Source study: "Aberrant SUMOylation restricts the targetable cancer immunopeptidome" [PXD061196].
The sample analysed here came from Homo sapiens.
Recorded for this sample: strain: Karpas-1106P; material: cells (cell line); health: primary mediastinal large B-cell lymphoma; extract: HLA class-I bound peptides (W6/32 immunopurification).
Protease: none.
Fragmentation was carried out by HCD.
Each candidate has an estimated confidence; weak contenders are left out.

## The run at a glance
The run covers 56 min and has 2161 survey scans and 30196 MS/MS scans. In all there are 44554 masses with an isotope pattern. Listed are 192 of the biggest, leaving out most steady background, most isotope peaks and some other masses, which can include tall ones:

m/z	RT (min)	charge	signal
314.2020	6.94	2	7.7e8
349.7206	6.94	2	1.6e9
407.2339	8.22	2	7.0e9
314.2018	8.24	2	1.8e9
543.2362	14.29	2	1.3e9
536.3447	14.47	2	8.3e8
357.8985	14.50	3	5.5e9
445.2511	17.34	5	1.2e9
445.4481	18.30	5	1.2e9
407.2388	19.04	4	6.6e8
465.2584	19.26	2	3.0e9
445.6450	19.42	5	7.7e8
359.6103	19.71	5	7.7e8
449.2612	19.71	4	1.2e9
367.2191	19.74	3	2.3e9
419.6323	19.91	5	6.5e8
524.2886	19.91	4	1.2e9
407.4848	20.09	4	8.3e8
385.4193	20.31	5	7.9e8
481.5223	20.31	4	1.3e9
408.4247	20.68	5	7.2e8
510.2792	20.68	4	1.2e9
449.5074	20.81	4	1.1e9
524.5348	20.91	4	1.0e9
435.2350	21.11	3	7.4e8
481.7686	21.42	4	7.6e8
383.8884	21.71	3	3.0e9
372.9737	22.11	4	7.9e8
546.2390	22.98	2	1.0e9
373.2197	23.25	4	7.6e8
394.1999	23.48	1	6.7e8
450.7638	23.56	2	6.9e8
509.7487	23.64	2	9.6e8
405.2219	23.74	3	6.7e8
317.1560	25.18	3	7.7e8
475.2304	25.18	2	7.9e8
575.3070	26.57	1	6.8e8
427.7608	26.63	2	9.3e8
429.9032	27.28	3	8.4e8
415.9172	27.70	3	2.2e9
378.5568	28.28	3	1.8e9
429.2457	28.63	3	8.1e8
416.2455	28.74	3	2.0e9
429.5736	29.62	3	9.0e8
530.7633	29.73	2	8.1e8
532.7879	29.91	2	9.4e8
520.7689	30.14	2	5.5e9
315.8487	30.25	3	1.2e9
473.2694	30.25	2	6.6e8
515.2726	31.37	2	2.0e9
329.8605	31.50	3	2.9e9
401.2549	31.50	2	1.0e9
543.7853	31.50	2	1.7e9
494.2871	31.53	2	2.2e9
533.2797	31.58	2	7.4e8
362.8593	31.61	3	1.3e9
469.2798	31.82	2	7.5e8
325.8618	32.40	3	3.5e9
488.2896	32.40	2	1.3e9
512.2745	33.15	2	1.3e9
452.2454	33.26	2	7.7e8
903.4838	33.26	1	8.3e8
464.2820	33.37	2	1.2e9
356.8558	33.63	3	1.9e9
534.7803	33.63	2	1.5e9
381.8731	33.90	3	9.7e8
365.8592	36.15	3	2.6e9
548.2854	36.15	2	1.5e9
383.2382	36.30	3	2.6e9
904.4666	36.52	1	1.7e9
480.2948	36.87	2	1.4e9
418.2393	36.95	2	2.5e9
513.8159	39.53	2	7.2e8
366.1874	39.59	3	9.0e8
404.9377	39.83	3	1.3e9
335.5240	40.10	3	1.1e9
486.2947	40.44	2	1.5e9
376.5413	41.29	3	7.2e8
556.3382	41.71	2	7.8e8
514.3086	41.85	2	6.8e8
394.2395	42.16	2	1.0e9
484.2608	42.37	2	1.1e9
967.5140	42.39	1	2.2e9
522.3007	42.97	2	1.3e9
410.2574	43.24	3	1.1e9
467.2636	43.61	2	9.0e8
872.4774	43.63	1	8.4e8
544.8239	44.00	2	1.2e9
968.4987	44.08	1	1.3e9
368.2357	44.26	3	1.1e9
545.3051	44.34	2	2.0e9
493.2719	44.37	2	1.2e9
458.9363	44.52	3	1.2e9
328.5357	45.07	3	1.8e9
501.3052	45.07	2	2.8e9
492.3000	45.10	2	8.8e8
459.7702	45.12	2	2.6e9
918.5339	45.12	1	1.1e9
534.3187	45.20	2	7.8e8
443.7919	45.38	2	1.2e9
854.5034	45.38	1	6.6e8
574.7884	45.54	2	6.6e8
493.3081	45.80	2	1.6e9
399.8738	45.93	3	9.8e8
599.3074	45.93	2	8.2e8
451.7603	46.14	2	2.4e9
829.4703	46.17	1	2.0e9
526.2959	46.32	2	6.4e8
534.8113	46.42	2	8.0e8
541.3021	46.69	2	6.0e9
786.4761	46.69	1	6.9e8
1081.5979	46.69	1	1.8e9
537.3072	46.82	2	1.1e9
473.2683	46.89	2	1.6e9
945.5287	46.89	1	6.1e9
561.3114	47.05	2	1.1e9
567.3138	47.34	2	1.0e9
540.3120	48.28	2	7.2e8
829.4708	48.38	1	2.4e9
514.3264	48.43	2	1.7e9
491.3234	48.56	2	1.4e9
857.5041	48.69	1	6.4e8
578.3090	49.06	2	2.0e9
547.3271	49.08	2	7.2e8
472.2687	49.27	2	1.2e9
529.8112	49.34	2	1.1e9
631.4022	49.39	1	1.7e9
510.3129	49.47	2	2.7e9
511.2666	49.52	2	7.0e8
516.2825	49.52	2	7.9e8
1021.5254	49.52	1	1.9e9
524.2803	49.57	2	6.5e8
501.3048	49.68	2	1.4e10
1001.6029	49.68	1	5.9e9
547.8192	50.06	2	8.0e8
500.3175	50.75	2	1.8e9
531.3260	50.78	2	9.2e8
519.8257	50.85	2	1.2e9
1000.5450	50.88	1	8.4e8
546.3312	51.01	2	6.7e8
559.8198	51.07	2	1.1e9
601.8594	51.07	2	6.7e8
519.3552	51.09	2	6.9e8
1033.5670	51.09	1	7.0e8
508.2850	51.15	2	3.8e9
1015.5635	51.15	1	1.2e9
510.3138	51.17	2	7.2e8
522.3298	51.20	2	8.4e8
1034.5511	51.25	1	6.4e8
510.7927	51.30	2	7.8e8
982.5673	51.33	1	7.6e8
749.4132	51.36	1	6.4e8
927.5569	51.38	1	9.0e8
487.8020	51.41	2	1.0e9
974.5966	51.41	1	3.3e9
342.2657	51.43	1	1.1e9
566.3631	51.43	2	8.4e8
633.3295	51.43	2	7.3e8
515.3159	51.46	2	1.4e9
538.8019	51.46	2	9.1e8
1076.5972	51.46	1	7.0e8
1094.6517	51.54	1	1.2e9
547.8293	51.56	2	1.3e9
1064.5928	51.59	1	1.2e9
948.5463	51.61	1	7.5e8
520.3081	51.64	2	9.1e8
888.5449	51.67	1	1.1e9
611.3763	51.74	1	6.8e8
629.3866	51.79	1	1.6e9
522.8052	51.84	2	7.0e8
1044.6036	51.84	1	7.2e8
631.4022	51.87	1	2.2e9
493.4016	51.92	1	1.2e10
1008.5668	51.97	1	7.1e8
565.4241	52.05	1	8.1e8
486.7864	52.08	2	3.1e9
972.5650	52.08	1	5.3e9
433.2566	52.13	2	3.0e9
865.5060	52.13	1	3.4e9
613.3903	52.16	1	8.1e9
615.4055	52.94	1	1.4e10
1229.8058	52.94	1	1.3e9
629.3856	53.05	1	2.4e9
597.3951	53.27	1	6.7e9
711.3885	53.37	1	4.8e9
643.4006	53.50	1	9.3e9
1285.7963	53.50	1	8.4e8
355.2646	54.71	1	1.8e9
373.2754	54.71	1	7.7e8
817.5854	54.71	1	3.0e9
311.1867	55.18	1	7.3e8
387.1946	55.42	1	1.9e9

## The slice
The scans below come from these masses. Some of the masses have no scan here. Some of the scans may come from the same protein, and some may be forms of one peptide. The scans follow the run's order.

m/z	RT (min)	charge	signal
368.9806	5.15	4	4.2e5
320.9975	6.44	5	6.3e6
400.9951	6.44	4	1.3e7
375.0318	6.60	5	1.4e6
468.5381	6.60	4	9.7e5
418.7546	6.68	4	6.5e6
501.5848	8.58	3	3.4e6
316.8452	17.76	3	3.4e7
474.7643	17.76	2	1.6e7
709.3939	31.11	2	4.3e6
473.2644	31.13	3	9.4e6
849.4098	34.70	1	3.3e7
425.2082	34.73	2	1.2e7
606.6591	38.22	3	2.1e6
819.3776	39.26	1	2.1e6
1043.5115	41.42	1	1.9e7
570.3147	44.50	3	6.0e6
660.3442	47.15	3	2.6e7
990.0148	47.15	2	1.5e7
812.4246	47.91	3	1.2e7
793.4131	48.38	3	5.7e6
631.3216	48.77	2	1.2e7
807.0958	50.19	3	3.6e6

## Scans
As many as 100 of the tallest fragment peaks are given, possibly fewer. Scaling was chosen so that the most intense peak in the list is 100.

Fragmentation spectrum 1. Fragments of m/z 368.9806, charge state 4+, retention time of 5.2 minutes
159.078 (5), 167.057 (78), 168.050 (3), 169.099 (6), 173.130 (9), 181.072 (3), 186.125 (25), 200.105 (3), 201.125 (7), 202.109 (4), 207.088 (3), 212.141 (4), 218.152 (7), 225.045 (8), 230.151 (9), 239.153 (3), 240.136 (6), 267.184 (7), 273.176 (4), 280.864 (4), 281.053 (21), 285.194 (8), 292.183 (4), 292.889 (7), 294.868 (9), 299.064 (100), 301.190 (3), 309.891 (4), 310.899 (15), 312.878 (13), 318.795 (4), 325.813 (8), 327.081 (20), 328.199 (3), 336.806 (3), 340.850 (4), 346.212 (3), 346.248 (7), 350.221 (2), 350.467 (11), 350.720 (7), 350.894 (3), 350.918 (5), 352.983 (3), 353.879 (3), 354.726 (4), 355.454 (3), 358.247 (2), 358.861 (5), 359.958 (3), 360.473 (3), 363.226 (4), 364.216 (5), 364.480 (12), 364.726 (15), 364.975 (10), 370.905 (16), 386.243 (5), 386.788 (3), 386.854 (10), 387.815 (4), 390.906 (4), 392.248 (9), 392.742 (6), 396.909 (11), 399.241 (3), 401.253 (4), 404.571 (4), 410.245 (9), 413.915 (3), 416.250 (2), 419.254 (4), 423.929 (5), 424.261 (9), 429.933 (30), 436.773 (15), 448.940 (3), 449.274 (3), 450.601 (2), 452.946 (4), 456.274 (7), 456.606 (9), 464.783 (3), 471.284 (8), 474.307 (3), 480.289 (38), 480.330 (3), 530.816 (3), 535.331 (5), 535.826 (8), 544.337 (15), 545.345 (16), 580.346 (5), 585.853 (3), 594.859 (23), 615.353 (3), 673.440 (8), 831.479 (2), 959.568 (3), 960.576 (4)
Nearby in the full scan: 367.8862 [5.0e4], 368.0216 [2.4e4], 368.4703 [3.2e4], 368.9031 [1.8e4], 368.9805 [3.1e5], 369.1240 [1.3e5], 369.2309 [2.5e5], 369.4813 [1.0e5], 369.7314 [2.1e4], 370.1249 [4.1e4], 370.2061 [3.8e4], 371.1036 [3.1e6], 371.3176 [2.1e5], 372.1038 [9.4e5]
Fragment annotation: y2 = 218.152, y3 = 346.248, y4 = 474.307, y5 = 545.345, y5++ = 273.176, y6 = 673.440, y7++ = 401.253, y8++ = 436.773, y9 = 959.568, y9++ = 480.289, y10++ = 544.337, y10+++ = 363.226, y11++ = 594.859, y11+++ = 396.909, y12+++ = 429.933, y13++++ = 354.726, b2 = 186.125, b3 = 285.194, b4 = 386.243, b6++ = 301.190, b9++ = 464.783, b12+++ = 419.254, y7-NH3++ = 392.742, y9-H2O++ = 471.284, y10-H2O++ = 535.331, y10-NH3++ = 535.826, y11-H2O++ = 585.853, b2-NH3 = 169.099, b3-H2O = 267.184, b6-H2O++ = 292.183, b9-NH3++ = 456.274, a4 = 358.247, p-H2O++++ = 364.480, p-NH3++++ = 364.726, internal AQK = 328.199, internal AQKA = 399.241, internal VTKS = 416.250, p-NH3++++ iso1 = 364.975
Best match: GKVTKSAQKAQKAK
Est. probability: 0.99
From: Elongation factor 1-alpha 1 (EEF1A1, P68104) (or a close relative)

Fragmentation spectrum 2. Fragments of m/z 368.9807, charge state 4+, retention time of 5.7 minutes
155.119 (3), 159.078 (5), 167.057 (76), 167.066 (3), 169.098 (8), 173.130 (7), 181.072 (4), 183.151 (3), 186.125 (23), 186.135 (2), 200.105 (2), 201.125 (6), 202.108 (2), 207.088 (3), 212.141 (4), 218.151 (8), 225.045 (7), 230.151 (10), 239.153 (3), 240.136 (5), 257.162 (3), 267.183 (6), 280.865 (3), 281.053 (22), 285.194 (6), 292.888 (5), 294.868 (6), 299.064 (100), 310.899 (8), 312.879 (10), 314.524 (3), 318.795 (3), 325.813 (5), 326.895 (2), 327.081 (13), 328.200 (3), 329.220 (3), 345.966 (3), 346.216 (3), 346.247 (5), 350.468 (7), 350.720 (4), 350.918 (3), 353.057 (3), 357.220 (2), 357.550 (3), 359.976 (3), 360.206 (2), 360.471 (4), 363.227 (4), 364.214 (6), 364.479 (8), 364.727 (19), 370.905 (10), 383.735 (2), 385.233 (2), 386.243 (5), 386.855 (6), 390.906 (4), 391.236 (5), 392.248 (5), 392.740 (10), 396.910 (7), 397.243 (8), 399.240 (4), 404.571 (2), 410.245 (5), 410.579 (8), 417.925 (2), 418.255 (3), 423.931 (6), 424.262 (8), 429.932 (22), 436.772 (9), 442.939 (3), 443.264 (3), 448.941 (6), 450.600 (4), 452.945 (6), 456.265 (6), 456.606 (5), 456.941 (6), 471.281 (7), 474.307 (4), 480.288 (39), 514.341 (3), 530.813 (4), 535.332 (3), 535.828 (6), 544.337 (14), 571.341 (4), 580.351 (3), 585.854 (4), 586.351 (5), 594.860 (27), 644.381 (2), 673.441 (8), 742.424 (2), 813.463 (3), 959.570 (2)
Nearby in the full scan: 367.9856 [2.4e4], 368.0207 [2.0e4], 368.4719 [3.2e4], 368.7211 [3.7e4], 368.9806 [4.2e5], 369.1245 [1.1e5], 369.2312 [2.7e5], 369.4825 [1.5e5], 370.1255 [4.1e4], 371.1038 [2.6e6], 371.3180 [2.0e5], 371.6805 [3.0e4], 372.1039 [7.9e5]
Same precursor as scan 1. Shared peaks include that scan's y8++, y9, y9++, y10++, y10+++, y11++, y11+++ and y12+++.
Fragment annotation: y2 = 218.151, y3 = 346.247, y4 = 474.307, y6 = 673.441, y8++ = 436.772, y9 = 959.570, y9++ = 480.288, y10++ = 544.337, y10+++ = 363.227, y11++ = 594.860, y11+++ = 396.910, y12+++ = 429.932, b2 = 186.125, b3 = 285.194, b4 = 386.243, b5 = 514.341, b13+++ = 442.939, y3-NH3 = 329.220, y7-NH3++ = 392.740, y9-H2O++ = 471.281, y10-H2O++ = 535.332, y10-NH3++ = 535.828, y11-H2O++ = 585.854, y11-NH3++ = 586.351, b2-NH3 = 169.098, b3-H2O = 267.183, p-H2O++++ = 364.479, p-NH3++++ = 364.727, internal AQK = 328.200, internal AQKA = 399.240, y11+++ iso1 = 397.243
Best match: GKVTKSAQKAQKAK
Est. probability: 0.99
From: Elongation factor 1-alpha 1 (EEF1A1, P68104) (or a close relative)

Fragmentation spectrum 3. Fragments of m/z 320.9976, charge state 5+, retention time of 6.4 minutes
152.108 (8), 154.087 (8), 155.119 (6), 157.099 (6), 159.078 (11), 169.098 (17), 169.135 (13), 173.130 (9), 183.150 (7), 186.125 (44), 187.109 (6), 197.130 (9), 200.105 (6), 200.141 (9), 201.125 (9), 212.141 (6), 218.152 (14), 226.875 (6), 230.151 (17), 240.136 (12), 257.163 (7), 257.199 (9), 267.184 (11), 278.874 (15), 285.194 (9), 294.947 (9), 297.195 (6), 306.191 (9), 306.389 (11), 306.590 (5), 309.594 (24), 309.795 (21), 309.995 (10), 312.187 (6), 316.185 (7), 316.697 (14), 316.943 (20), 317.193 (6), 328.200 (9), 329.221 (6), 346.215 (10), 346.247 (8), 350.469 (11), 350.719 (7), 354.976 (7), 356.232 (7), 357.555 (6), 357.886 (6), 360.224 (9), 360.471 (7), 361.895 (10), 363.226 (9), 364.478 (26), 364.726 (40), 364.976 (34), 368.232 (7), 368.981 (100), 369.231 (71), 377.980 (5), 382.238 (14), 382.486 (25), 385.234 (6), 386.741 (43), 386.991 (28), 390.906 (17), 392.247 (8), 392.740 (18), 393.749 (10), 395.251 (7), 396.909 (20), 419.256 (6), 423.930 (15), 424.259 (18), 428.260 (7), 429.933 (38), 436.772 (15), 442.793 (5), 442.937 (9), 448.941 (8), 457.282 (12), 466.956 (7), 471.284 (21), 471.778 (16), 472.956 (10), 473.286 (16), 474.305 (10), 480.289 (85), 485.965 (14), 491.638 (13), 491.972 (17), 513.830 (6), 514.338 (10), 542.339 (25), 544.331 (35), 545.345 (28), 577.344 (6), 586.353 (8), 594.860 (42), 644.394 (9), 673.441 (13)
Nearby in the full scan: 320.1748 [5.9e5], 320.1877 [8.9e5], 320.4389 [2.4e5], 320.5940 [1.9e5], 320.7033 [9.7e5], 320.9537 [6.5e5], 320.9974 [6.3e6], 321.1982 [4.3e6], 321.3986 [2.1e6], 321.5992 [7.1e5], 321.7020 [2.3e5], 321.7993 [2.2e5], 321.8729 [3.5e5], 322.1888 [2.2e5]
Against scan 2, this peptide measures about 128.06 Da heavier. Recurring here: that scan's y6, y8++, y9++, y10++, y10+++, y11++, y11+++ and y12+++.
Fragment annotation: y2 = 218.152, y3 = 346.247, y4 = 474.305, y5 = 545.345, y6 = 673.441, y8++ = 436.772, y9++ = 480.289, y10++ = 544.331, y10+++ = 363.226, y11++ = 594.860, y11+++ = 396.909, y12++ = 644.394, y12+++ = 429.933, y14+++ = 491.638, y15^5 = 309.594, y2-H2O = 200.141, y2-NH3 = 201.125, y3-NH3 = 329.221, y4-NH3 = 457.282, y7-NH3++ = 392.740, y8-NH3++ = 428.260, y9-H2O++ = 471.284, y9-NH3++ = 471.778, y11-NH3++ = 586.353, internal AGK = 257.163, internal GKV = 285.194, internal AQK = 328.200, internal AGKV = 356.232, y15^5 iso1 = 309.795, y15^5 iso2 = 309.995, y14+++ iso1 = 491.972
Best match: GAGKVTKSAQKAQKAK
Est. probability: 0.99
From: Elongation factor 1-alpha 1 (EEF1A1, P68104) (or a close relative)

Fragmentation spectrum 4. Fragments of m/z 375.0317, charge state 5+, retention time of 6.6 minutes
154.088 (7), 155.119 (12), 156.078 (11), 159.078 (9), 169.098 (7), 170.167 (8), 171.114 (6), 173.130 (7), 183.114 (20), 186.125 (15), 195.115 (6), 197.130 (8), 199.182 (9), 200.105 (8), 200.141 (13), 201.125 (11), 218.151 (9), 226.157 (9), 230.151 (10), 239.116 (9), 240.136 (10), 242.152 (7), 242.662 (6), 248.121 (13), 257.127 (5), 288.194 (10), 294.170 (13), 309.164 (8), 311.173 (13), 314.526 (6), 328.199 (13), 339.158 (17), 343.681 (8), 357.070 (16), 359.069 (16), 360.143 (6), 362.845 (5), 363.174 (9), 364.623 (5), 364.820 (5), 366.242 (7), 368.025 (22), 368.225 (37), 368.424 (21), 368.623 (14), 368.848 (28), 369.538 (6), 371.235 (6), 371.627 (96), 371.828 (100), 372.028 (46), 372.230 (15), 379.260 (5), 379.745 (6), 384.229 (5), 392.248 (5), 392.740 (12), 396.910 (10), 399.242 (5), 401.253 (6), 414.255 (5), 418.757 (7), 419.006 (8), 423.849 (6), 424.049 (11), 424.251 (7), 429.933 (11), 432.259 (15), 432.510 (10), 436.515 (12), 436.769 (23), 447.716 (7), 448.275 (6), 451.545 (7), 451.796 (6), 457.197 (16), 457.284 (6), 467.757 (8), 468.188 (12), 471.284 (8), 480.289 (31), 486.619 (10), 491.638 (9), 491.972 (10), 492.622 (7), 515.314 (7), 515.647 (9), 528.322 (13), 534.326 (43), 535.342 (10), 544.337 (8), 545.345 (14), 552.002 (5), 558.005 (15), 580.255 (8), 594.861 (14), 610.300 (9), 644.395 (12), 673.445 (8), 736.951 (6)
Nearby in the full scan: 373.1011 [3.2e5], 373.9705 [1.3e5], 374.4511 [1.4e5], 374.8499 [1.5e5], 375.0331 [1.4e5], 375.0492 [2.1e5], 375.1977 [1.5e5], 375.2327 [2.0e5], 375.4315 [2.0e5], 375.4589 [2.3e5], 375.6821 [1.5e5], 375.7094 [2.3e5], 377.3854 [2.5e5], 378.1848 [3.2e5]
Compared with scan 3, this peptide measures about 270.17 Da heavier. Recurring here: scan 3's y8++, y9++, y10++, y11++, y11+++, y12++, y12+++ and y14+++.
Fragment annotation: y2 = 218.151, y5 = 545.345, y6 = 673.445, y7++ = 401.253, y8++ = 436.769, y9++ = 480.289, y10++ = 544.337, y11++ = 594.861, y11+++ = 396.910, y12++ = 644.395, y12+++ = 429.933, y14++ = 736.951, y14+++ = 491.638, y15+++ = 515.314, y16+++ = 534.326, y17+++ = 558.005, b2 = 200.141, b4 = 328.199, b5 = 399.242, b9++ = 392.740, b17+++ = 552.002, y2-NH3 = 201.125, y4-NH3 = 457.284, y5-NH3 = 528.322, y9-H2O++ = 471.284, b2-NH3 = 183.114, b4-NH3 = 311.173, b9-NH3++ = 384.229, b10-NH3++ = 448.275, p-NH3^5 = 371.627, internal AAG = 200.105, internal AGAG = 257.127, p-NH3^5 iso1 = 371.828, p-NH3^5 iso2 = 372.028, p-NH3^5 iso3 = 372.230, y14+++ iso1 = 491.972, y15+++ iso1 = 515.647
Best match: KAAGAGKVTKSAQKAQKAK
Est. probability: 0.99
From: Elongation factor 1-alpha 1 (EEF1A1, P68104) (or a close relative)

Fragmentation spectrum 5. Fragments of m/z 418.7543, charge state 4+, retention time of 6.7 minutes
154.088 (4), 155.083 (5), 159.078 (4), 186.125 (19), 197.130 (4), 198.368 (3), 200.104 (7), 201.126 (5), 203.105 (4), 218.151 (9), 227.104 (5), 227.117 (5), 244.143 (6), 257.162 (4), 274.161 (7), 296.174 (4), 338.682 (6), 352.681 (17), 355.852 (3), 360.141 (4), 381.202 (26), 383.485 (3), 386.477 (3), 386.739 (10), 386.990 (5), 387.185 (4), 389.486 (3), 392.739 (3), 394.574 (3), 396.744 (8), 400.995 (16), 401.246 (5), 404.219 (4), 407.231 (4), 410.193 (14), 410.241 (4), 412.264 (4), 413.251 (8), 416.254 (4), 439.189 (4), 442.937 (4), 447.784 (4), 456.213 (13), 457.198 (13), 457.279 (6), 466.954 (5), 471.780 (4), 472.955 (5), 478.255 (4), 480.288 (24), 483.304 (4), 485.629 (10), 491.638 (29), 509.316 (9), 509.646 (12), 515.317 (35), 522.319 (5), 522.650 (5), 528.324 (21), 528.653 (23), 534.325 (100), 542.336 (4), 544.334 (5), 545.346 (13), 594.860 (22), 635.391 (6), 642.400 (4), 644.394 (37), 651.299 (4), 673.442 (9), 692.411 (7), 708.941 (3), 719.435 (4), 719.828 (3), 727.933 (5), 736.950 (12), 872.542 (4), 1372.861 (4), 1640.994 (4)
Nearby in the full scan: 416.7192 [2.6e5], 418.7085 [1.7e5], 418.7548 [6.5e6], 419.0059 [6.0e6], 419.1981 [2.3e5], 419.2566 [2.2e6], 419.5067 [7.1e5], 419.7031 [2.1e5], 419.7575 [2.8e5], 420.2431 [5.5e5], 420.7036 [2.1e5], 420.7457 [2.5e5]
Against scan 3, the neutral mass is about 71.04 Da heavier. Shared peaks include scan 3's y2, y5, y6, y9++, y10++, y11++, y12++ and y14+++.
Fragment annotation: y2 = 218.151, y5 = 545.346, y6 = 673.442, y7++ = 401.246, y8 = 872.542, y9++ = 480.288, y10++ = 544.334, y11++ = 594.860, y12++ = 644.394, y14++ = 736.950, y14+++ = 491.638, y15+++ = 515.317, y15++++ = 386.739, y16+++ = 534.325, y16++++ = 400.995, b3 = 200.104, b15++ = 727.933, b15+++ = 485.629, y2-NH3 = 201.126, y4-NH3 = 457.279, y5-NH3 = 528.324, y7-NH3++ = 392.739, y9-NH3++ = 471.780, y12-H2O++ = 635.391, internal SA = 159.078, internal GK = 186.125, internal QK = 257.162, internal VTKS = 416.254, y15++++ iso1 = 386.990
Best match: AGAGKVTKSAQKAQKAK
Est. probability: 0.99
From: Elongation factor 1-alpha 1 (EEF1A1, P68104) (or a close relative)

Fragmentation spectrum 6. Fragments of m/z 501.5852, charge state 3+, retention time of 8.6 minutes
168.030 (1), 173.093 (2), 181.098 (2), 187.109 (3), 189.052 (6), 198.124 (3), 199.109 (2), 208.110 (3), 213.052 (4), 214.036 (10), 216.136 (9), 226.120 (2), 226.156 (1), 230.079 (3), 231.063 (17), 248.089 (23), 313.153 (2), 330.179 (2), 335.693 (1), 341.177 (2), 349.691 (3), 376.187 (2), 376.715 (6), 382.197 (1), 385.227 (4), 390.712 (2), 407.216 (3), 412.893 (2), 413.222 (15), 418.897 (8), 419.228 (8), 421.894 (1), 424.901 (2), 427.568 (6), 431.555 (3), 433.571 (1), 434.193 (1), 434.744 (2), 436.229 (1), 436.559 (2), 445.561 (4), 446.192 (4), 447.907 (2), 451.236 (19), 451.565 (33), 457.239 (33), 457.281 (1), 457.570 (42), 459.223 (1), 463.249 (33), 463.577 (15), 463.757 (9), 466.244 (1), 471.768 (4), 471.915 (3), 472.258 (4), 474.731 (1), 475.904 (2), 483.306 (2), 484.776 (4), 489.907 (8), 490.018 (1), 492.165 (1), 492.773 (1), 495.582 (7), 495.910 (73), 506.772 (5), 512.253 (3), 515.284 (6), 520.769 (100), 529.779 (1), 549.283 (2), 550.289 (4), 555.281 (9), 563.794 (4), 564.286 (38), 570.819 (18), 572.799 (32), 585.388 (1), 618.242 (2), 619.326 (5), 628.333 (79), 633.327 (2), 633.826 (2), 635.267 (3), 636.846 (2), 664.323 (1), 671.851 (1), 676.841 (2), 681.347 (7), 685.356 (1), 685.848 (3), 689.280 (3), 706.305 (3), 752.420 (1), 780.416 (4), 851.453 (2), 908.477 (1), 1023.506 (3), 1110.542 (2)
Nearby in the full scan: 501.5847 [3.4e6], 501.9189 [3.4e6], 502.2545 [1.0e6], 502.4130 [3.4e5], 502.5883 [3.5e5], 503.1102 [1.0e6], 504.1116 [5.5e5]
Fragment annotation: y2 = 248.089, y3 = 376.187, y6 = 635.267, y7 = 706.305, b6++ = 349.691, b8++ = 434.744, b10++ = 520.769, b11++ = 564.286, b12++ = 628.333, b13++ = 685.356, y2-H2O = 230.079, y2-NH3 = 231.063, y4-NH3 = 446.192, y6-NH3 = 618.242, y7-NH3 = 689.280, y13-NH3++ = 685.848, b6-NH3 = 681.347, b6-NH3++ = 341.177, b7-NH3 = 780.416, b7-NH3++ = 390.712, b8-NH3 = 851.453, b9-NH3 = 908.477, b10-NH3 = 1023.506, b10-NH3++ = 512.253, b11-NH3 = 1110.542, b11-H2O++ = 555.281, b12-H2O++ = 619.326, b13-NH3++ = 676.841, a2 = 187.109, p-H2O+++ = 495.582, p-NH3+++ = 495.910, internal SK-H2O = 198.124, internal SK = 216.136, internal SKN = 330.179
Best match: DVRRGNVAGDSKND
Est. probability: 0.99
From: Elongation factor 1-alpha 1 (EEF1A1, P68104) (or a close relative)

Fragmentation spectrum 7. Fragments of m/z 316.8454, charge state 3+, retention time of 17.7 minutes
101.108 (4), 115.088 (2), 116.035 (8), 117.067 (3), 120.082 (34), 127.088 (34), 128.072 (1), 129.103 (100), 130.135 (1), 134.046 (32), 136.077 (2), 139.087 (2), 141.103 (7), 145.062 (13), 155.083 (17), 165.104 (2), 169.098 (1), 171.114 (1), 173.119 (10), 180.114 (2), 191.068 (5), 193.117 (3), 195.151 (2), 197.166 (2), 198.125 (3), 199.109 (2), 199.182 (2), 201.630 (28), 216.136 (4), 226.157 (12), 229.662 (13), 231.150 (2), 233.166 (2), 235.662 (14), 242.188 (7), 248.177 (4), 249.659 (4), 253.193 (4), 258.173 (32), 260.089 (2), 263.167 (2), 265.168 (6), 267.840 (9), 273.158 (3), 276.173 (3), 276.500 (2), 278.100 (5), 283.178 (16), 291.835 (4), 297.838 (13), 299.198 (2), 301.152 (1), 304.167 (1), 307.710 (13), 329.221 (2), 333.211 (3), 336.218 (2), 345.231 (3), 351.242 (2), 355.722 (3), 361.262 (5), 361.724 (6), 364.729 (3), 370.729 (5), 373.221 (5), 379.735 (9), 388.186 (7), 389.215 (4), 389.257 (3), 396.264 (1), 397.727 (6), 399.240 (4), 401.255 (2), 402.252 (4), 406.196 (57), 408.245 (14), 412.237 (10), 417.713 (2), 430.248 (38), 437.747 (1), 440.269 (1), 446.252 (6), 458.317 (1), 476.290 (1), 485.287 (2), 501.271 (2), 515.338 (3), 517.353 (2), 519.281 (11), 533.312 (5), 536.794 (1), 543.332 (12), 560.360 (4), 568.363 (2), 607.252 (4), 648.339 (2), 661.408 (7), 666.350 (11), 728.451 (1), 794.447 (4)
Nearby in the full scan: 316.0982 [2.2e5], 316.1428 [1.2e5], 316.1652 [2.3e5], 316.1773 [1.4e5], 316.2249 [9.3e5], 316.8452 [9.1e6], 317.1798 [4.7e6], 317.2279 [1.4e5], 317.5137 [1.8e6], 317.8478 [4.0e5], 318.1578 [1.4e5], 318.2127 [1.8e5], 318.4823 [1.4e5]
Fragment annotation: y1 = 134.046, y2 = 191.068, y3 = 278.100, y4 = 406.196, y5 = 519.281, y6 = 666.350, y7 = 794.447, y7++ = 397.727, y8++ = 446.252, y8+++ = 297.838, b2 = 155.083, b3 = 283.178, b4 = 430.248, b5 = 543.332, b6++ = 336.218, b7++ = 379.735, b8++ = 408.245, y1-H2O = 116.035, y3-H2O = 260.089, y4-H2O = 388.186, y5-H2O = 501.271, y6-H2O = 648.339, y7-NH3++ = 389.215, b3-H2O = 265.168, b4-H2O = 412.237, b5-H2O++ = 263.167, b7-H2O++ = 370.729, b8-H2O++ = 399.240, a2 = 127.088, a4 = 402.252, a5 = 515.338, internal SG-CO = 117.067, internal SG = 145.062, internal KS-H2O = 198.125, internal KS = 216.136, internal PK = 226.157, internal LK = 242.188, internal KF-CO = 248.177, internal KSG = 273.158, internal KF = 276.173, internal LKS = 329.221, internal KFL = 389.257, internal FLKS = 476.290, internal KFLK = 517.353, imm K = 101.108, imm F = 120.082
Best match: GPKFLKSGD
Est. probability: 0.99
From: Elongation factor 1-alpha 1 (EEF1A1, P68104) (or a close relative)

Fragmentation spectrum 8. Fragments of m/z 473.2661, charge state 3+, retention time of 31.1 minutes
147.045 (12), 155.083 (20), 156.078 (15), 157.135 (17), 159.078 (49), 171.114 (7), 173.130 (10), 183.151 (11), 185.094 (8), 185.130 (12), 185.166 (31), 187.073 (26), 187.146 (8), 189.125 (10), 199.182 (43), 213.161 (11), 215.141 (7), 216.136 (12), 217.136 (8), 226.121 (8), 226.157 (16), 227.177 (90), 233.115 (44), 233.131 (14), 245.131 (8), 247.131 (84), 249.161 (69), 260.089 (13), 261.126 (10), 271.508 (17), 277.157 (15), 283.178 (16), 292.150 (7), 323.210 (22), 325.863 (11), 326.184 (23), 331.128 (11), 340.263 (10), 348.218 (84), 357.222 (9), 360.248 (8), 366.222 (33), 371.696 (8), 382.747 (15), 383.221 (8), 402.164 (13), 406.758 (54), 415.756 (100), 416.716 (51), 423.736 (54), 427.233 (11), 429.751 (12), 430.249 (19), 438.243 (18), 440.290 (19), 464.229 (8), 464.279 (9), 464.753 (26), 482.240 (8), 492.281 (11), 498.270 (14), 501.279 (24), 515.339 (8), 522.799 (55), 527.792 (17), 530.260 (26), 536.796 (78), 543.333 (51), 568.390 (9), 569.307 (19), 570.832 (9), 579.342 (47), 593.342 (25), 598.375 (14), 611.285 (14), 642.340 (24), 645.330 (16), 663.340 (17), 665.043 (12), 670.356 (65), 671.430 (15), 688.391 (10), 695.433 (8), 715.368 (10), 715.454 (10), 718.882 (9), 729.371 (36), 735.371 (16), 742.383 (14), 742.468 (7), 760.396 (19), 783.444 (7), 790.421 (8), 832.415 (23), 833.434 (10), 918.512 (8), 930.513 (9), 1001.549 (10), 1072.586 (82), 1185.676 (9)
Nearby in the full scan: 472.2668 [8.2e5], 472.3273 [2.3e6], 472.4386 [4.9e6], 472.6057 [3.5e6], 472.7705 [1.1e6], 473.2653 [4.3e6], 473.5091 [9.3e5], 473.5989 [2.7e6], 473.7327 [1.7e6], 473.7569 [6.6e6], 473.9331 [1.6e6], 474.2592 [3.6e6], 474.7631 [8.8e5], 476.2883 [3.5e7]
Against scan 7, this peptide measures about 469.26 Da heavier. Recurring here: that scan's b2, b3, b4 and b5.
Fragment annotation: y2 = 233.115, b2 = 155.083, b3 = 283.178, b4 = 430.249, b5 = 543.333, b6 = 671.430, b9 = 930.513, b10 = 1001.549, b10++ = 501.279, b11 = 1072.586, b11++ = 536.796, b12 = 1185.676, b12++ = 593.342, b11-H2O++ = 527.792, a5 = 515.339
Best match: GPKFLKSGDAAIVD
Est. probability: 0.99
From: Elongation factor 1-alpha 1 (EEF1A1, P68104) (or a close relative)

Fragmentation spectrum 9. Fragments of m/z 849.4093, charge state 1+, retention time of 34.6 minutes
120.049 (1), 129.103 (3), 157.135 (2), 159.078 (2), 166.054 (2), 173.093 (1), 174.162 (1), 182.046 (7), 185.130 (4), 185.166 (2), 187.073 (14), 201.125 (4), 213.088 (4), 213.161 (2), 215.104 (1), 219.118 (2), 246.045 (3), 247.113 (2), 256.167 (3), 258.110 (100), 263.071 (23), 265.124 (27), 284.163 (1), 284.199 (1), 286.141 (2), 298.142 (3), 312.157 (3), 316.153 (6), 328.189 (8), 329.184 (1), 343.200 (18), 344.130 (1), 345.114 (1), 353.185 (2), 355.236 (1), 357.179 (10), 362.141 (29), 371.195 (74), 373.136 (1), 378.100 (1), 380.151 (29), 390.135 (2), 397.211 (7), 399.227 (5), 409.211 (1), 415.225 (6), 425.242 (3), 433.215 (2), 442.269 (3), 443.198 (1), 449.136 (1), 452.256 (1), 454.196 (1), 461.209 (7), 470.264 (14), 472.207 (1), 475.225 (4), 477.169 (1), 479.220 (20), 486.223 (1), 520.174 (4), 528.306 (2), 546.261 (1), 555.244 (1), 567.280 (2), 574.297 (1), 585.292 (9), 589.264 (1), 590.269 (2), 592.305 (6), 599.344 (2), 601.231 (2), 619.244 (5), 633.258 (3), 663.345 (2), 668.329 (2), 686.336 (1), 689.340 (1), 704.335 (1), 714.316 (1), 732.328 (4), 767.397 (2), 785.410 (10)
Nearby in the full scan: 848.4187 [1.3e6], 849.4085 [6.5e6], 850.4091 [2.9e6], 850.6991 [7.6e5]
Fragment annotation: y2 = 265.124, y3 = 380.151, y4 = 479.220, y5 = 592.305, y6 = 663.345, b2 = 187.073, b3 = 258.110, b4 = 371.195, b5 = 470.264, b6 = 585.292, b7 = 732.328, y2-CH4SO = 201.125, y2-H2O = 247.113, y3-CH4SO = 316.153, y3-H2O = 362.141, y4-CH4SO = 415.225, y4-H2O = 461.209, y5-CH4SO = 528.306, y5-H2O = 574.297, y6-CH4SO = 599.344, b4-H2O = 353.185, b5-H2O = 452.256, b6-H2O = 567.280, b7-CH4SO = 668.329, b7-H2O = 714.316, a2 = 159.078, a4 = 343.200, a5 = 442.269, a7 = 704.335, p-CH4SO = 785.410, internal AI-CO = 157.135, internal AI = 185.130, internal IV-CO = 185.166, internal IV = 213.161, internal VD = 215.104, internal AAI = 256.167, internal DM[Oxidation] = 263.071, internal AIV = 284.199, internal IVD = 328.189, internal AAIV = 355.236, internal AIVD = 399.227, internal IVDM[Oxidation] = 475.225
Best match: DAAIVDM[Oxidation]V
Est. probability: 0.99
From: Elongation factor 1-alpha 1 (EEF1A1, P68104) (or a close relative)

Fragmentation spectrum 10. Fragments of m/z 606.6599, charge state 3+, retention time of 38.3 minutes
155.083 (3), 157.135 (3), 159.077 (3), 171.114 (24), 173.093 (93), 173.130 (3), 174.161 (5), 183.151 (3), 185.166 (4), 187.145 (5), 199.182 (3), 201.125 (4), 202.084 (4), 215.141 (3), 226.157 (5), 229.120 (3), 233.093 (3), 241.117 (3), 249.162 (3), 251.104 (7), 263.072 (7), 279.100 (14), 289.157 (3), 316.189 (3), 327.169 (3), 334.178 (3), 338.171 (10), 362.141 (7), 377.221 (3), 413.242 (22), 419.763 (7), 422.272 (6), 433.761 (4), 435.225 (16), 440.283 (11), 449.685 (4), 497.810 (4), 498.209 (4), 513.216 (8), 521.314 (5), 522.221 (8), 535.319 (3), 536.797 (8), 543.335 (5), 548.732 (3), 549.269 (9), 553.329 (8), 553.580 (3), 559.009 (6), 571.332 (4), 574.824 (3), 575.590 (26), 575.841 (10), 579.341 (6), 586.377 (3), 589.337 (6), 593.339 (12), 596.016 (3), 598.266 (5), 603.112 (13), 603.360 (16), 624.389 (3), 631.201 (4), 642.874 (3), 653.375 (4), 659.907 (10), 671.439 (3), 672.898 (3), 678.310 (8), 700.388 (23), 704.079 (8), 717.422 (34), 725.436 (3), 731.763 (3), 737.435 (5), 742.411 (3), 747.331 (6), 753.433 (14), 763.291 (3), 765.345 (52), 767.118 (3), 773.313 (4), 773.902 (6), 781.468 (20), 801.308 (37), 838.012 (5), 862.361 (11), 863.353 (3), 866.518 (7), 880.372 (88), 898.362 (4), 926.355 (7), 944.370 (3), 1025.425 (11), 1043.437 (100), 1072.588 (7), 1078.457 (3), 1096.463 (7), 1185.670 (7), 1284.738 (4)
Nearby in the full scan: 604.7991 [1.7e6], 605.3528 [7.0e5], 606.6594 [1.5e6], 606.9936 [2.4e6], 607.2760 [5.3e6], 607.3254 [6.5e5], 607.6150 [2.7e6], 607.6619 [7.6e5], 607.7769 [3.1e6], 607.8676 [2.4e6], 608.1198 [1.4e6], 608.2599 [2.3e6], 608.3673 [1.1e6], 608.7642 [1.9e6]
Relative to scan 8, this peptide measures about 400.18 Da heavier. The peaks in common include that scan's b2, b5, b11, b11++, b12 and b12++.
Fragment annotation: y2 = 173.093, b2 = 155.083, b5 = 543.335, b11 = 1072.588, b11++ = 536.797, b12 = 1185.670, b12++ = 593.339, b13 = 1284.738, b13++ = 642.874, b14++ = 700.388, b15++ = 773.902
Best match: GPKFLKSGDAAIVDM[Oxidation]VPG
Est. probability: 0.90
From: Elongation factor 1-alpha 1 (EEF1A1, P68104) (or a close relative)

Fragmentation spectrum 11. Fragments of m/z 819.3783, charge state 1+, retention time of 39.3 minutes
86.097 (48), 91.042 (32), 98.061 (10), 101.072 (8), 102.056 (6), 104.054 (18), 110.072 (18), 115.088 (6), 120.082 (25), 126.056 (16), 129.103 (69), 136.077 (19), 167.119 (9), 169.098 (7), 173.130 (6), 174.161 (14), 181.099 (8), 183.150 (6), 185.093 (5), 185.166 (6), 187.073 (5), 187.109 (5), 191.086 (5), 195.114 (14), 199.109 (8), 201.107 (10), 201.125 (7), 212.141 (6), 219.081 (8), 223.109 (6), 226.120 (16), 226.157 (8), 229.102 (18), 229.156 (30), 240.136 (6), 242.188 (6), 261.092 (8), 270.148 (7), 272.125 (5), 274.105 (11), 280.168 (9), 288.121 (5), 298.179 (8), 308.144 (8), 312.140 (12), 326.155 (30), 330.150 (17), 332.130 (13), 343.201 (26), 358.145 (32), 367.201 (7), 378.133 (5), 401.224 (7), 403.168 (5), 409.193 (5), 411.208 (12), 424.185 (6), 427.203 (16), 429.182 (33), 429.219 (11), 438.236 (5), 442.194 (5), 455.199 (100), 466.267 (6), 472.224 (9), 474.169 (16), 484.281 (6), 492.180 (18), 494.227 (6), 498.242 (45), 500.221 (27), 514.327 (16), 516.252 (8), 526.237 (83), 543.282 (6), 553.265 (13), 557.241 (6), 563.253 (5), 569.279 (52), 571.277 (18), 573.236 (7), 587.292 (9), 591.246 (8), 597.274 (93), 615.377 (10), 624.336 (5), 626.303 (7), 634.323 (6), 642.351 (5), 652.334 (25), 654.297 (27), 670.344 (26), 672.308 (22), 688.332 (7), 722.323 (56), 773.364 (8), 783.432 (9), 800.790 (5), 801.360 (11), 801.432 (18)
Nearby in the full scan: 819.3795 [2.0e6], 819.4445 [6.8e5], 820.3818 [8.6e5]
Fragment annotation: y2 = 223.109, y5 = 494.227, y7 = 722.323, b2 = 195.114, b3 = 326.155, b4 = 455.199, b5 = 526.237, b6 = 597.274, b7 = 654.297, a2 = 167.119, a4 = 427.203, a5 = 498.242, a6 = 569.279, a7 = 626.303, p-H2O = 801.360, internal EAA = 272.125, internal MEA = 332.130, internal PME = 358.145, internal MEAA = 403.168, internal PMEA = 429.182, internal PMEAA = 500.221, internal PMEAAG = 557.241, imm E = 102.056, imm M = 104.054, imm F = 120.082
Best match: PPMEAAGF
Est. probability: 0.95
From: Elongation factor 1-alpha 1 (EEF1A1, P68104) (or a close relative)

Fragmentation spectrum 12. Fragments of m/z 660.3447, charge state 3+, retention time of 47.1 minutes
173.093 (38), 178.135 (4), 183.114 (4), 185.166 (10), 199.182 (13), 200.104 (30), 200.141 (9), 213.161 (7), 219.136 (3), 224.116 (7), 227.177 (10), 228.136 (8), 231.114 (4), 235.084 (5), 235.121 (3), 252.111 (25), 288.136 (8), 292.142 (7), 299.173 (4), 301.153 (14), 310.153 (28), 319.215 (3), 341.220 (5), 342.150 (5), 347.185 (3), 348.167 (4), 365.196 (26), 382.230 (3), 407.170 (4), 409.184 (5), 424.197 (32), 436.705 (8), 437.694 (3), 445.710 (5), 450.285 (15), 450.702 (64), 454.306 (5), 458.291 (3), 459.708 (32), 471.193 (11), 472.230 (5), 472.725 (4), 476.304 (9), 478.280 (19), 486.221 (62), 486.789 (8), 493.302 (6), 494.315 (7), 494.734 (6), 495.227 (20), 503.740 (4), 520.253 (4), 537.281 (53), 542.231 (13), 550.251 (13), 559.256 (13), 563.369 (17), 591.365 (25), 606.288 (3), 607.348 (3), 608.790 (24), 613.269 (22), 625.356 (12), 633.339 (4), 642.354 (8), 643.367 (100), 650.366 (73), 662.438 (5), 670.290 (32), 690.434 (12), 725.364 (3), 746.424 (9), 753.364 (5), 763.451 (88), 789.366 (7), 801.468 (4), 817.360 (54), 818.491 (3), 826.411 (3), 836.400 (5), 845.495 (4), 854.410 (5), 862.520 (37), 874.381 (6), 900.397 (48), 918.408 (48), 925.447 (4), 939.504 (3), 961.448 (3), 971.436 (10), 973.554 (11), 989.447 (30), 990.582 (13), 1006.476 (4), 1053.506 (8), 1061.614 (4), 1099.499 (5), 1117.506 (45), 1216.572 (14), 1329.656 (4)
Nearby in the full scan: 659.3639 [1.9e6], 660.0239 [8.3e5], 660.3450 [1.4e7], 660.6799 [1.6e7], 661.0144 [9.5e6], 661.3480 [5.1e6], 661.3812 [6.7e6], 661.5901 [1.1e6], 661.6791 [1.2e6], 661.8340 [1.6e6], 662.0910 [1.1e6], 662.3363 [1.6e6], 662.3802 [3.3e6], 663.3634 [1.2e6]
Fragment annotation: y2 = 173.093, y3 = 310.153, y4 = 424.197, y5 = 537.281, y6 = 650.366, y7 = 763.451, y7++ = 382.230, y8 = 862.520, y9 = 990.582, y10 = 1061.614, b3 = 342.150, b4 = 471.193, b5 = 542.231, b6 = 613.269, b7 = 670.290, b8 = 817.360, b9 = 918.408, b10 = 989.447, b11 = 1117.506, b12 = 1216.572, b13 = 1329.656, y3-H2O = 292.142, y4-NH3 = 407.170, y5-NH3 = 520.253, y6-NH3 = 633.339, y7-NH3 = 746.424, y8-NH3 = 845.495, y9-NH3 = 973.554, b7-CH4SO = 606.288, b8-CH4SO = 753.364, b9-CH4SO = 854.410, b9-H2O = 900.397, b10-CH4SO = 925.447, b10-H2O = 971.436, b11-CH4SO = 1053.506, b11-H2O = 1099.499, a8 = 789.366, a10 = 961.448, internal VI-CO = 185.166, internal II-CO = 199.182, internal AQ = 200.104, internal QV-CO = 200.141, internal VI = 213.161, internal NH-CO = 224.116, internal II = 227.177, internal QV = 228.136, internal HP = 235.121, internal NH = 252.111, internal AQV = 299.173, internal TAQ = 301.153, internal QVI = 341.220, internal LNH = 365.196, internal QVII = 454.306, internal ILNH = 478.280
Best match: PPM[Oxidation]EAAGFTAQVIILNHPG
Est. probability: 0.99
From: Elongation factor 1-alpha 1 (EEF1A1, P68104) (or a close relative)

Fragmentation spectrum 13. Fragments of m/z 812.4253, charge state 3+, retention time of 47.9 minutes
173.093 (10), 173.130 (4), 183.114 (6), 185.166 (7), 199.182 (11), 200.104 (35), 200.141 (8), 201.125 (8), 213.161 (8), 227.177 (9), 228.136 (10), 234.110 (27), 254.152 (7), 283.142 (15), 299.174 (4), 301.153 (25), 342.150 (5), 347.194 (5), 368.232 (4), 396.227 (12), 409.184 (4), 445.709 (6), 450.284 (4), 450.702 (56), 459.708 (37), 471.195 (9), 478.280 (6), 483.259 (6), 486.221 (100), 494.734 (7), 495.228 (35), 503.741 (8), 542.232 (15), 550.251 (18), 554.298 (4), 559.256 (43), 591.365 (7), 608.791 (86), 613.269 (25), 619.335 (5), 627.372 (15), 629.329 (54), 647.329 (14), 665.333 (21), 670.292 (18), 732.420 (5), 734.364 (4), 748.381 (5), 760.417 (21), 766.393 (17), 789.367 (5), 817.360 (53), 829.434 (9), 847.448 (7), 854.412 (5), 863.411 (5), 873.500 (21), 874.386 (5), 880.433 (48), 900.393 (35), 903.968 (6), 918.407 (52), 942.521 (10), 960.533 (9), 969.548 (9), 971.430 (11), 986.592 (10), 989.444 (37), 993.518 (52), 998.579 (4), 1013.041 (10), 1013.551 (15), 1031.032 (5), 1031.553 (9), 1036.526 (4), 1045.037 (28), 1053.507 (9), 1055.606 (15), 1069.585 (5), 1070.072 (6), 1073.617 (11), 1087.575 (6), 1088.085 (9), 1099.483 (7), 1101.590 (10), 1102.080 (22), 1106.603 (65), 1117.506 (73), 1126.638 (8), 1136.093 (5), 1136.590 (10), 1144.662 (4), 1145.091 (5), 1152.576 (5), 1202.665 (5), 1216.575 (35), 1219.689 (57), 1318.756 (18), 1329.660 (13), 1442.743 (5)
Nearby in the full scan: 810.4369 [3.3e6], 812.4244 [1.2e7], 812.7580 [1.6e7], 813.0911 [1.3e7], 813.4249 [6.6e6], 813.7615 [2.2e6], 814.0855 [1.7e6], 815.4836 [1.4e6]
Relative to scan 12, the neutral mass is about 456.24 Da heavier. Recurring here: scan 12's b6, b7, b8, b9, b10, b11, b12 and b13. Shifted by that mass: scan 12's y2 to 629.329 (y7 here), y3 to 766.393 (y8 here), y4 to 880.433 (y9 here), y5 to 993.518 (y10 here), y6 to 1106.603 (y11 here).
Fragment annotation: y3 = 234.110, y4 = 347.194, y7 = 629.329, y8 = 766.393, y9 = 880.433, y10 = 993.518, y11 = 1106.603, y12 = 1219.689, y13 = 1318.756, b3 = 342.150, b4 = 471.195, b5 = 542.232, b6 = 613.269, b7 = 670.292, b8 = 817.360, b9 = 918.407, b10 = 989.444, b11 = 1117.506, b12 = 1216.575, b13 = 1329.660, b14 = 1442.743, b17++ = 903.968, b20++ = 1045.037, b21++ = 1101.590, b22++ = 1145.091, y8-H2O = 748.381, y9-NH3 = 863.411, y12-NH3 = 1202.665, b9-CH4SO = 854.412, b9-H2O = 900.393, b10-H2O = 971.430, b11-CH4SO = 1053.507, b12-CH4SO = 1152.576, b20-NH3++ = 1036.526, b22-H2O++ = 1136.093, b22-NH3++ = 1136.590, a8 = 789.367, internal TA = 173.093, internal IS-CO = 173.130, internal IS-H2O = 183.114, internal VI-CO = 185.166, internal II-CO = 199.182, internal AQ = 200.104, internal QV-CO = 200.141, internal IS = 201.125, internal VI = 213.161, internal II = 227.177, internal QV = 228.136, internal PGQ = 283.142, internal AQV = 299.174, internal TAQ = 301.153, internal PGQI = 396.227, internal ILNH = 478.280, internal PGQIS = 483.259, internal PGQISA = 554.298
Best match: PPM[Oxidation]EAAGFTAQVIILNHPGQISAG
Est. probability: 0.99
From: Elongation factor 1-alpha 1 (EEF1A1, P68104) (or a close relative)

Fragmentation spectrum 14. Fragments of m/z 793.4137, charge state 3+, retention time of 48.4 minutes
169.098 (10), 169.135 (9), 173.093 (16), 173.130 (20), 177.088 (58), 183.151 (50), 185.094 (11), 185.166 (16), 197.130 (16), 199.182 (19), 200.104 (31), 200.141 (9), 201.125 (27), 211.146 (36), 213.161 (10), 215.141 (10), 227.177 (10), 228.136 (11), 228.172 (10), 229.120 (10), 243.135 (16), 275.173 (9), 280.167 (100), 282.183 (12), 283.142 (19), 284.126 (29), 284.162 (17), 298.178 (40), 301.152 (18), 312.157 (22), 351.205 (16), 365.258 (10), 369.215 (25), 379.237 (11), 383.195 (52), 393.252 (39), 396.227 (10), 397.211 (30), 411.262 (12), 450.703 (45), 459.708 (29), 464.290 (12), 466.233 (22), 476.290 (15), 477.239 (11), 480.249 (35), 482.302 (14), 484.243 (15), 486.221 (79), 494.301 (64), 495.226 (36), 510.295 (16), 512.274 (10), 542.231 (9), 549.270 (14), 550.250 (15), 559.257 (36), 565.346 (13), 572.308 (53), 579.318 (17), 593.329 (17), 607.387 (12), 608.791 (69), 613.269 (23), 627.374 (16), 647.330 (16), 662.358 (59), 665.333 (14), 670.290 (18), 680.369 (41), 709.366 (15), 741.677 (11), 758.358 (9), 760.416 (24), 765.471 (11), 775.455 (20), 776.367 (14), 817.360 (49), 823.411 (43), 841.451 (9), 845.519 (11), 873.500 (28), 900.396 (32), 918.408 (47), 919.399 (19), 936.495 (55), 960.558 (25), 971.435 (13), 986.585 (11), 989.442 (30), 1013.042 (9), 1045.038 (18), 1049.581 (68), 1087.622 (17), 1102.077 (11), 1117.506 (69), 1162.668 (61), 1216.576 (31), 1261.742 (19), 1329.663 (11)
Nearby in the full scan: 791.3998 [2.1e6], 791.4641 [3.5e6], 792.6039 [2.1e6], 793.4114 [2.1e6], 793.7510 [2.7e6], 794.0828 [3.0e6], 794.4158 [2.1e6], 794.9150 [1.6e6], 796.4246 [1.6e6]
Relative to scan 13, this peptide measures about 57.03 Da lighter. Shared peaks include scan 13's b7, b8, b9, b10, b11, b12, b13 and b20++. Shifted by that mass: scan 13's y7 to 572.308 (y6 here), y8 to 709.366 (y7 here), y9 to 823.411 (y8 here), y10 to 936.495 (y9 here), y11 to 1049.581 (y10 here).
Fragment annotation: y2 = 177.088, y6 = 572.308, y7 = 709.366, y8 = 823.411, y9 = 936.495, y10 = 1049.581, y11 = 1162.668, y12 = 1261.742, b5 = 542.231, b6 = 613.269, b7 = 670.290, b8 = 817.360, b9 = 918.408, b10 = 989.442, b11 = 1117.506, b12 = 1216.576, b13 = 1329.663, b20++ = 1045.038, b6-CH4SO = 549.270, b9-H2O = 900.396, b10-H2O = 971.435, internal AAG = 200.104, internal PGQ = 283.142, internal TAQ = 301.152, internal PGQI = 396.227
Best match: PPM[Oxidation]EAAGFTAQVIILNHPGQISA
Est. probability: 0.99
From: Elongation factor 1-alpha 1 (EEF1A1, P68104) (or a close relative)

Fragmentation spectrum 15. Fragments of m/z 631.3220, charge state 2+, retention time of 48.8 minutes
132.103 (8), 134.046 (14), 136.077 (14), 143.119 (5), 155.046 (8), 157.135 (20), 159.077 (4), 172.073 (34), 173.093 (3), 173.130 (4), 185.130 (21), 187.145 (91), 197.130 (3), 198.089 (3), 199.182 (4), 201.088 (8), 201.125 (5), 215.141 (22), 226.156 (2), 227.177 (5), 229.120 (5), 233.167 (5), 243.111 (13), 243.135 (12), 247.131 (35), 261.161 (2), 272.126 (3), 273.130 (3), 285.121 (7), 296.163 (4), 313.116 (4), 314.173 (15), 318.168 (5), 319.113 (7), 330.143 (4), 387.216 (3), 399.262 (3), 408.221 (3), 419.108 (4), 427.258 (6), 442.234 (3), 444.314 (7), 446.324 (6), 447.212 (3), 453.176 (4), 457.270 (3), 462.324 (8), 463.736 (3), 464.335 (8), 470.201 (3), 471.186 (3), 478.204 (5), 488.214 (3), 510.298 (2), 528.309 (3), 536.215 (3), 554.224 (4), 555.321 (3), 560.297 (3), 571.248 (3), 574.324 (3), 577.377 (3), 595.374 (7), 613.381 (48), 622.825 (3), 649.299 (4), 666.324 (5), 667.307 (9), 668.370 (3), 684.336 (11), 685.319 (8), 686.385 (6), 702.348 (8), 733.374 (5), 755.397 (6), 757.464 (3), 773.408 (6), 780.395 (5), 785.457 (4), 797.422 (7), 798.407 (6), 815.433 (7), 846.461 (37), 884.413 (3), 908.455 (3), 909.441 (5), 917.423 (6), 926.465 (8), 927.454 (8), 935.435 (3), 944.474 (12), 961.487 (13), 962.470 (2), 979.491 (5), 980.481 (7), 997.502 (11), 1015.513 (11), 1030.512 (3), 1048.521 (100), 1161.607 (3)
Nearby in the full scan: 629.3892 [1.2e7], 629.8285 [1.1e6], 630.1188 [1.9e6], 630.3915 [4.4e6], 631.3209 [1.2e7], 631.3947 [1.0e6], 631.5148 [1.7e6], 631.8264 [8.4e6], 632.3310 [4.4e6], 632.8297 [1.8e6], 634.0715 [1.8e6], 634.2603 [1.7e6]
Fragment annotation: y1 = 134.046, y2 = 247.131, y3 = 318.168, y4 = 447.212, y5 = 560.297, b2 = 172.073, b3 = 243.111, b4 = 330.143, b6 = 488.214, b8 = 702.348, b9 = 815.433, b10 = 944.474, b11 = 1015.513, y2-H2O = 229.120, b2-NH3 = 155.046, b4-NH3 = 313.116, b6-H2O = 470.201, b6-NH3 = 471.186, b7-H2O = 571.248, b8-H2O = 684.336, b8-NH3 = 685.319, b9-H2O = 797.422, b9-NH3 = 798.407, b10-H2O = 926.465, b10-NH3 = 927.454, b11-H2O = 997.502, internal LEA-H2O = 296.163, internal LEA = 314.173, internal LLEA = 427.258, internal TLLE = 457.270
Best match: GNASGTTLLEALD
Est. probability: 0.99
From: Elongation factor 1-alpha 1 (EEF1A1, P68104) (or a close relative)

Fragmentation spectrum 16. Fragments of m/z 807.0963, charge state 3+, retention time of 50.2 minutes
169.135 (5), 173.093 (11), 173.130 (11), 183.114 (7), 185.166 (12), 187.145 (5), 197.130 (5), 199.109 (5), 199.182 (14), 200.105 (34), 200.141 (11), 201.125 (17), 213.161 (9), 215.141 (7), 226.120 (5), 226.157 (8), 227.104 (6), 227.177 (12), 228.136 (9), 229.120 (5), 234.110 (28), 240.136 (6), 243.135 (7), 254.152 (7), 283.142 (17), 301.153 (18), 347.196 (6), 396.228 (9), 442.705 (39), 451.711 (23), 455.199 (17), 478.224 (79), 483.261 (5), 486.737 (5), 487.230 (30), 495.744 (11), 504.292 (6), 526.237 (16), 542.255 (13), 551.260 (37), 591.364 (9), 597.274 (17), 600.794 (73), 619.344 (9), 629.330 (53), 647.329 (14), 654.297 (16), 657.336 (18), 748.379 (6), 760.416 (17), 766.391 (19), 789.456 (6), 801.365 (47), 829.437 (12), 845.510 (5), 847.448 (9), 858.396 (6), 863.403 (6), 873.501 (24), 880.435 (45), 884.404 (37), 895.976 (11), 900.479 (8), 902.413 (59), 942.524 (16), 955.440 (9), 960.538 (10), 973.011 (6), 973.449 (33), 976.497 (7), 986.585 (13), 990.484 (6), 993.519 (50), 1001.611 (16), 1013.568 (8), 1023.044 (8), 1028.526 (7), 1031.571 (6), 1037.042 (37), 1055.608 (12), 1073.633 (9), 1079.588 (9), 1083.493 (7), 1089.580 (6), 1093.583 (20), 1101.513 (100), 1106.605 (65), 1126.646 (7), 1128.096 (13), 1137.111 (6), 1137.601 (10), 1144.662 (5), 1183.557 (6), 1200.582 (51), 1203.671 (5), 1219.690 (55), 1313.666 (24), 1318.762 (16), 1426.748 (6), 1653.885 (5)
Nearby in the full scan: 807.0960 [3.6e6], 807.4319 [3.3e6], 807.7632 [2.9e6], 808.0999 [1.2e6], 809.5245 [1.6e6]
Relative to scan 13, the neutral mass is about 15.99 Da lighter. Recurring here: that scan's y4, y7, y8, y9, y10, y11, y12 and y13. Moved by the same mass: that scan's b4 to 455.199, b5 to 526.237, b6 to 597.274, b7 to 654.297, b8 to 801.365.
Fragment annotation: y3 = 234.110, y4 = 347.196, y7 = 629.330, y8 = 766.391, y9 = 880.435, y10 = 993.519, y11 = 1106.605, y12 = 1219.690, y13 = 1318.762, b4 = 455.199, b5 = 526.237, b6 = 597.274, b7 = 654.297, b8 = 801.365, b9 = 902.413, b10 = 973.449, b11 = 1101.513, b12 = 1200.582, b13 = 1313.666, b14 = 1426.748, b16 = 1653.885, b17++ = 895.976, b19++ = 973.011, b20++ = 1037.042, b21++ = 1093.583, y8-H2O = 748.379, y9-NH3 = 863.403, y10-NH3 = 976.497, y11-NH3 = 1089.580, b9-H2O = 884.404, b10-H2O = 955.440, b11-H2O = 1083.493, b12-NH3 = 1183.557, b20-NH3++ = 1028.526, b22-H2O++ = 1128.096, internal TA = 173.093, internal IS-CO = 173.130, internal IS-H2O = 183.114, internal VI-CO = 185.166, internal II-CO = 199.182, internal AQ = 200.105, internal QV-CO = 200.141, internal IS = 201.125, internal VI = 213.161, internal II = 227.177, internal QV = 228.136, internal PGQ = 283.142, internal TAQ = 301.153, internal PGQI = 396.228, internal PGQIS = 483.261
Best match: PPMEAAGFTAQVIILNHPGQISAG
Est. probability: 0.90
From: Elongation factor 1-alpha 1 (EEF1A1, P68104) (or a close relative)

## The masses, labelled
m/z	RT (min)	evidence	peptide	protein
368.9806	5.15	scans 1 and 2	GKVTKSAQKAQKAK	EEF1A1 (or a close relative)
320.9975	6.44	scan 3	GAGKVTKSAQKAQKAK	EEF1A1 (or a close relative)
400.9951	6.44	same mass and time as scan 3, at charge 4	GAGKVTKSAQKAQKAK	EEF1A1 (or a close relative)
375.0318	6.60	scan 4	KAAGAGKVTKSAQKAQKAK	EEF1A1 (or a close relative)
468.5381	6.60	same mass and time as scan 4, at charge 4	KAAGAGKVTKSAQKAQKAK	EEF1A1 (or a close relative)
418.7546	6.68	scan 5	AGAGKVTKSAQKAQKAK	EEF1A1 (or a close relative)
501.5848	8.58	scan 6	DVRRGNVAGDSKND	EEF1A1 (or a close relative)
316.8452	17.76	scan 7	GPKFLKSGD	EEF1A1 (or a close relative)
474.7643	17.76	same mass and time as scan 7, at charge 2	GPKFLKSGD	EEF1A1 (or a close relative)
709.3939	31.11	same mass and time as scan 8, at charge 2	GPKFLKSGDAAIVD	EEF1A1 (or a close relative)
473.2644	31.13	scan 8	GPKFLKSGDAAIVD	EEF1A1 (or a close relative)
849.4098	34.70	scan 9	DAAIVDM[Oxidation]V	EEF1A1 (or a close relative)
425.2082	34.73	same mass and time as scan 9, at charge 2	DAAIVDM[Oxidation]V	EEF1A1 (or a close relative)
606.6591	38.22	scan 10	GPKFLKSGDAAIVDM[Oxidation]VPG	EEF1A1 (or a close relative)
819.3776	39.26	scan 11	PPMEAAGF	EEF1A1 (or a close relative)
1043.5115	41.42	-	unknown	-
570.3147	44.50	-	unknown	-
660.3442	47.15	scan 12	PPM[Oxidation]EAAGFTAQVIILNHPG	EEF1A1 (or a close relative)
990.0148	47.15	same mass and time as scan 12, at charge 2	PPM[Oxidation]EAAGFTAQVIILNHPG	EEF1A1 (or a close relative)
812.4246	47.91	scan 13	PPM[Oxidation]EAAGFTAQVIILNHPGQISAG	EEF1A1 (or a close relative)
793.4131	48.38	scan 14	PPM[Oxidation]EAAGFTAQVIILNHPGQISA	EEF1A1 (or a close relative)
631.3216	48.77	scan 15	GNASGTTLLEALD	EEF1A1 (or a close relative)
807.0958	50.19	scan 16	PPMEAAGFTAQVIILNHPGQISAG	EEF1A1 (or a close relative)

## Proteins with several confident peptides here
- Scans 1, 2, 3, 4, 5, 6, 7, 8, 9, 10, 11, 12, 13, 14, 15 and 16: 14 peptides of Elongation factor 1-alpha 1 (EEF1A1, P68104). These scans cover residues 221-233, 319-356, 390-407 and 444-462 of its 462 residues. Each could also come from a close relative.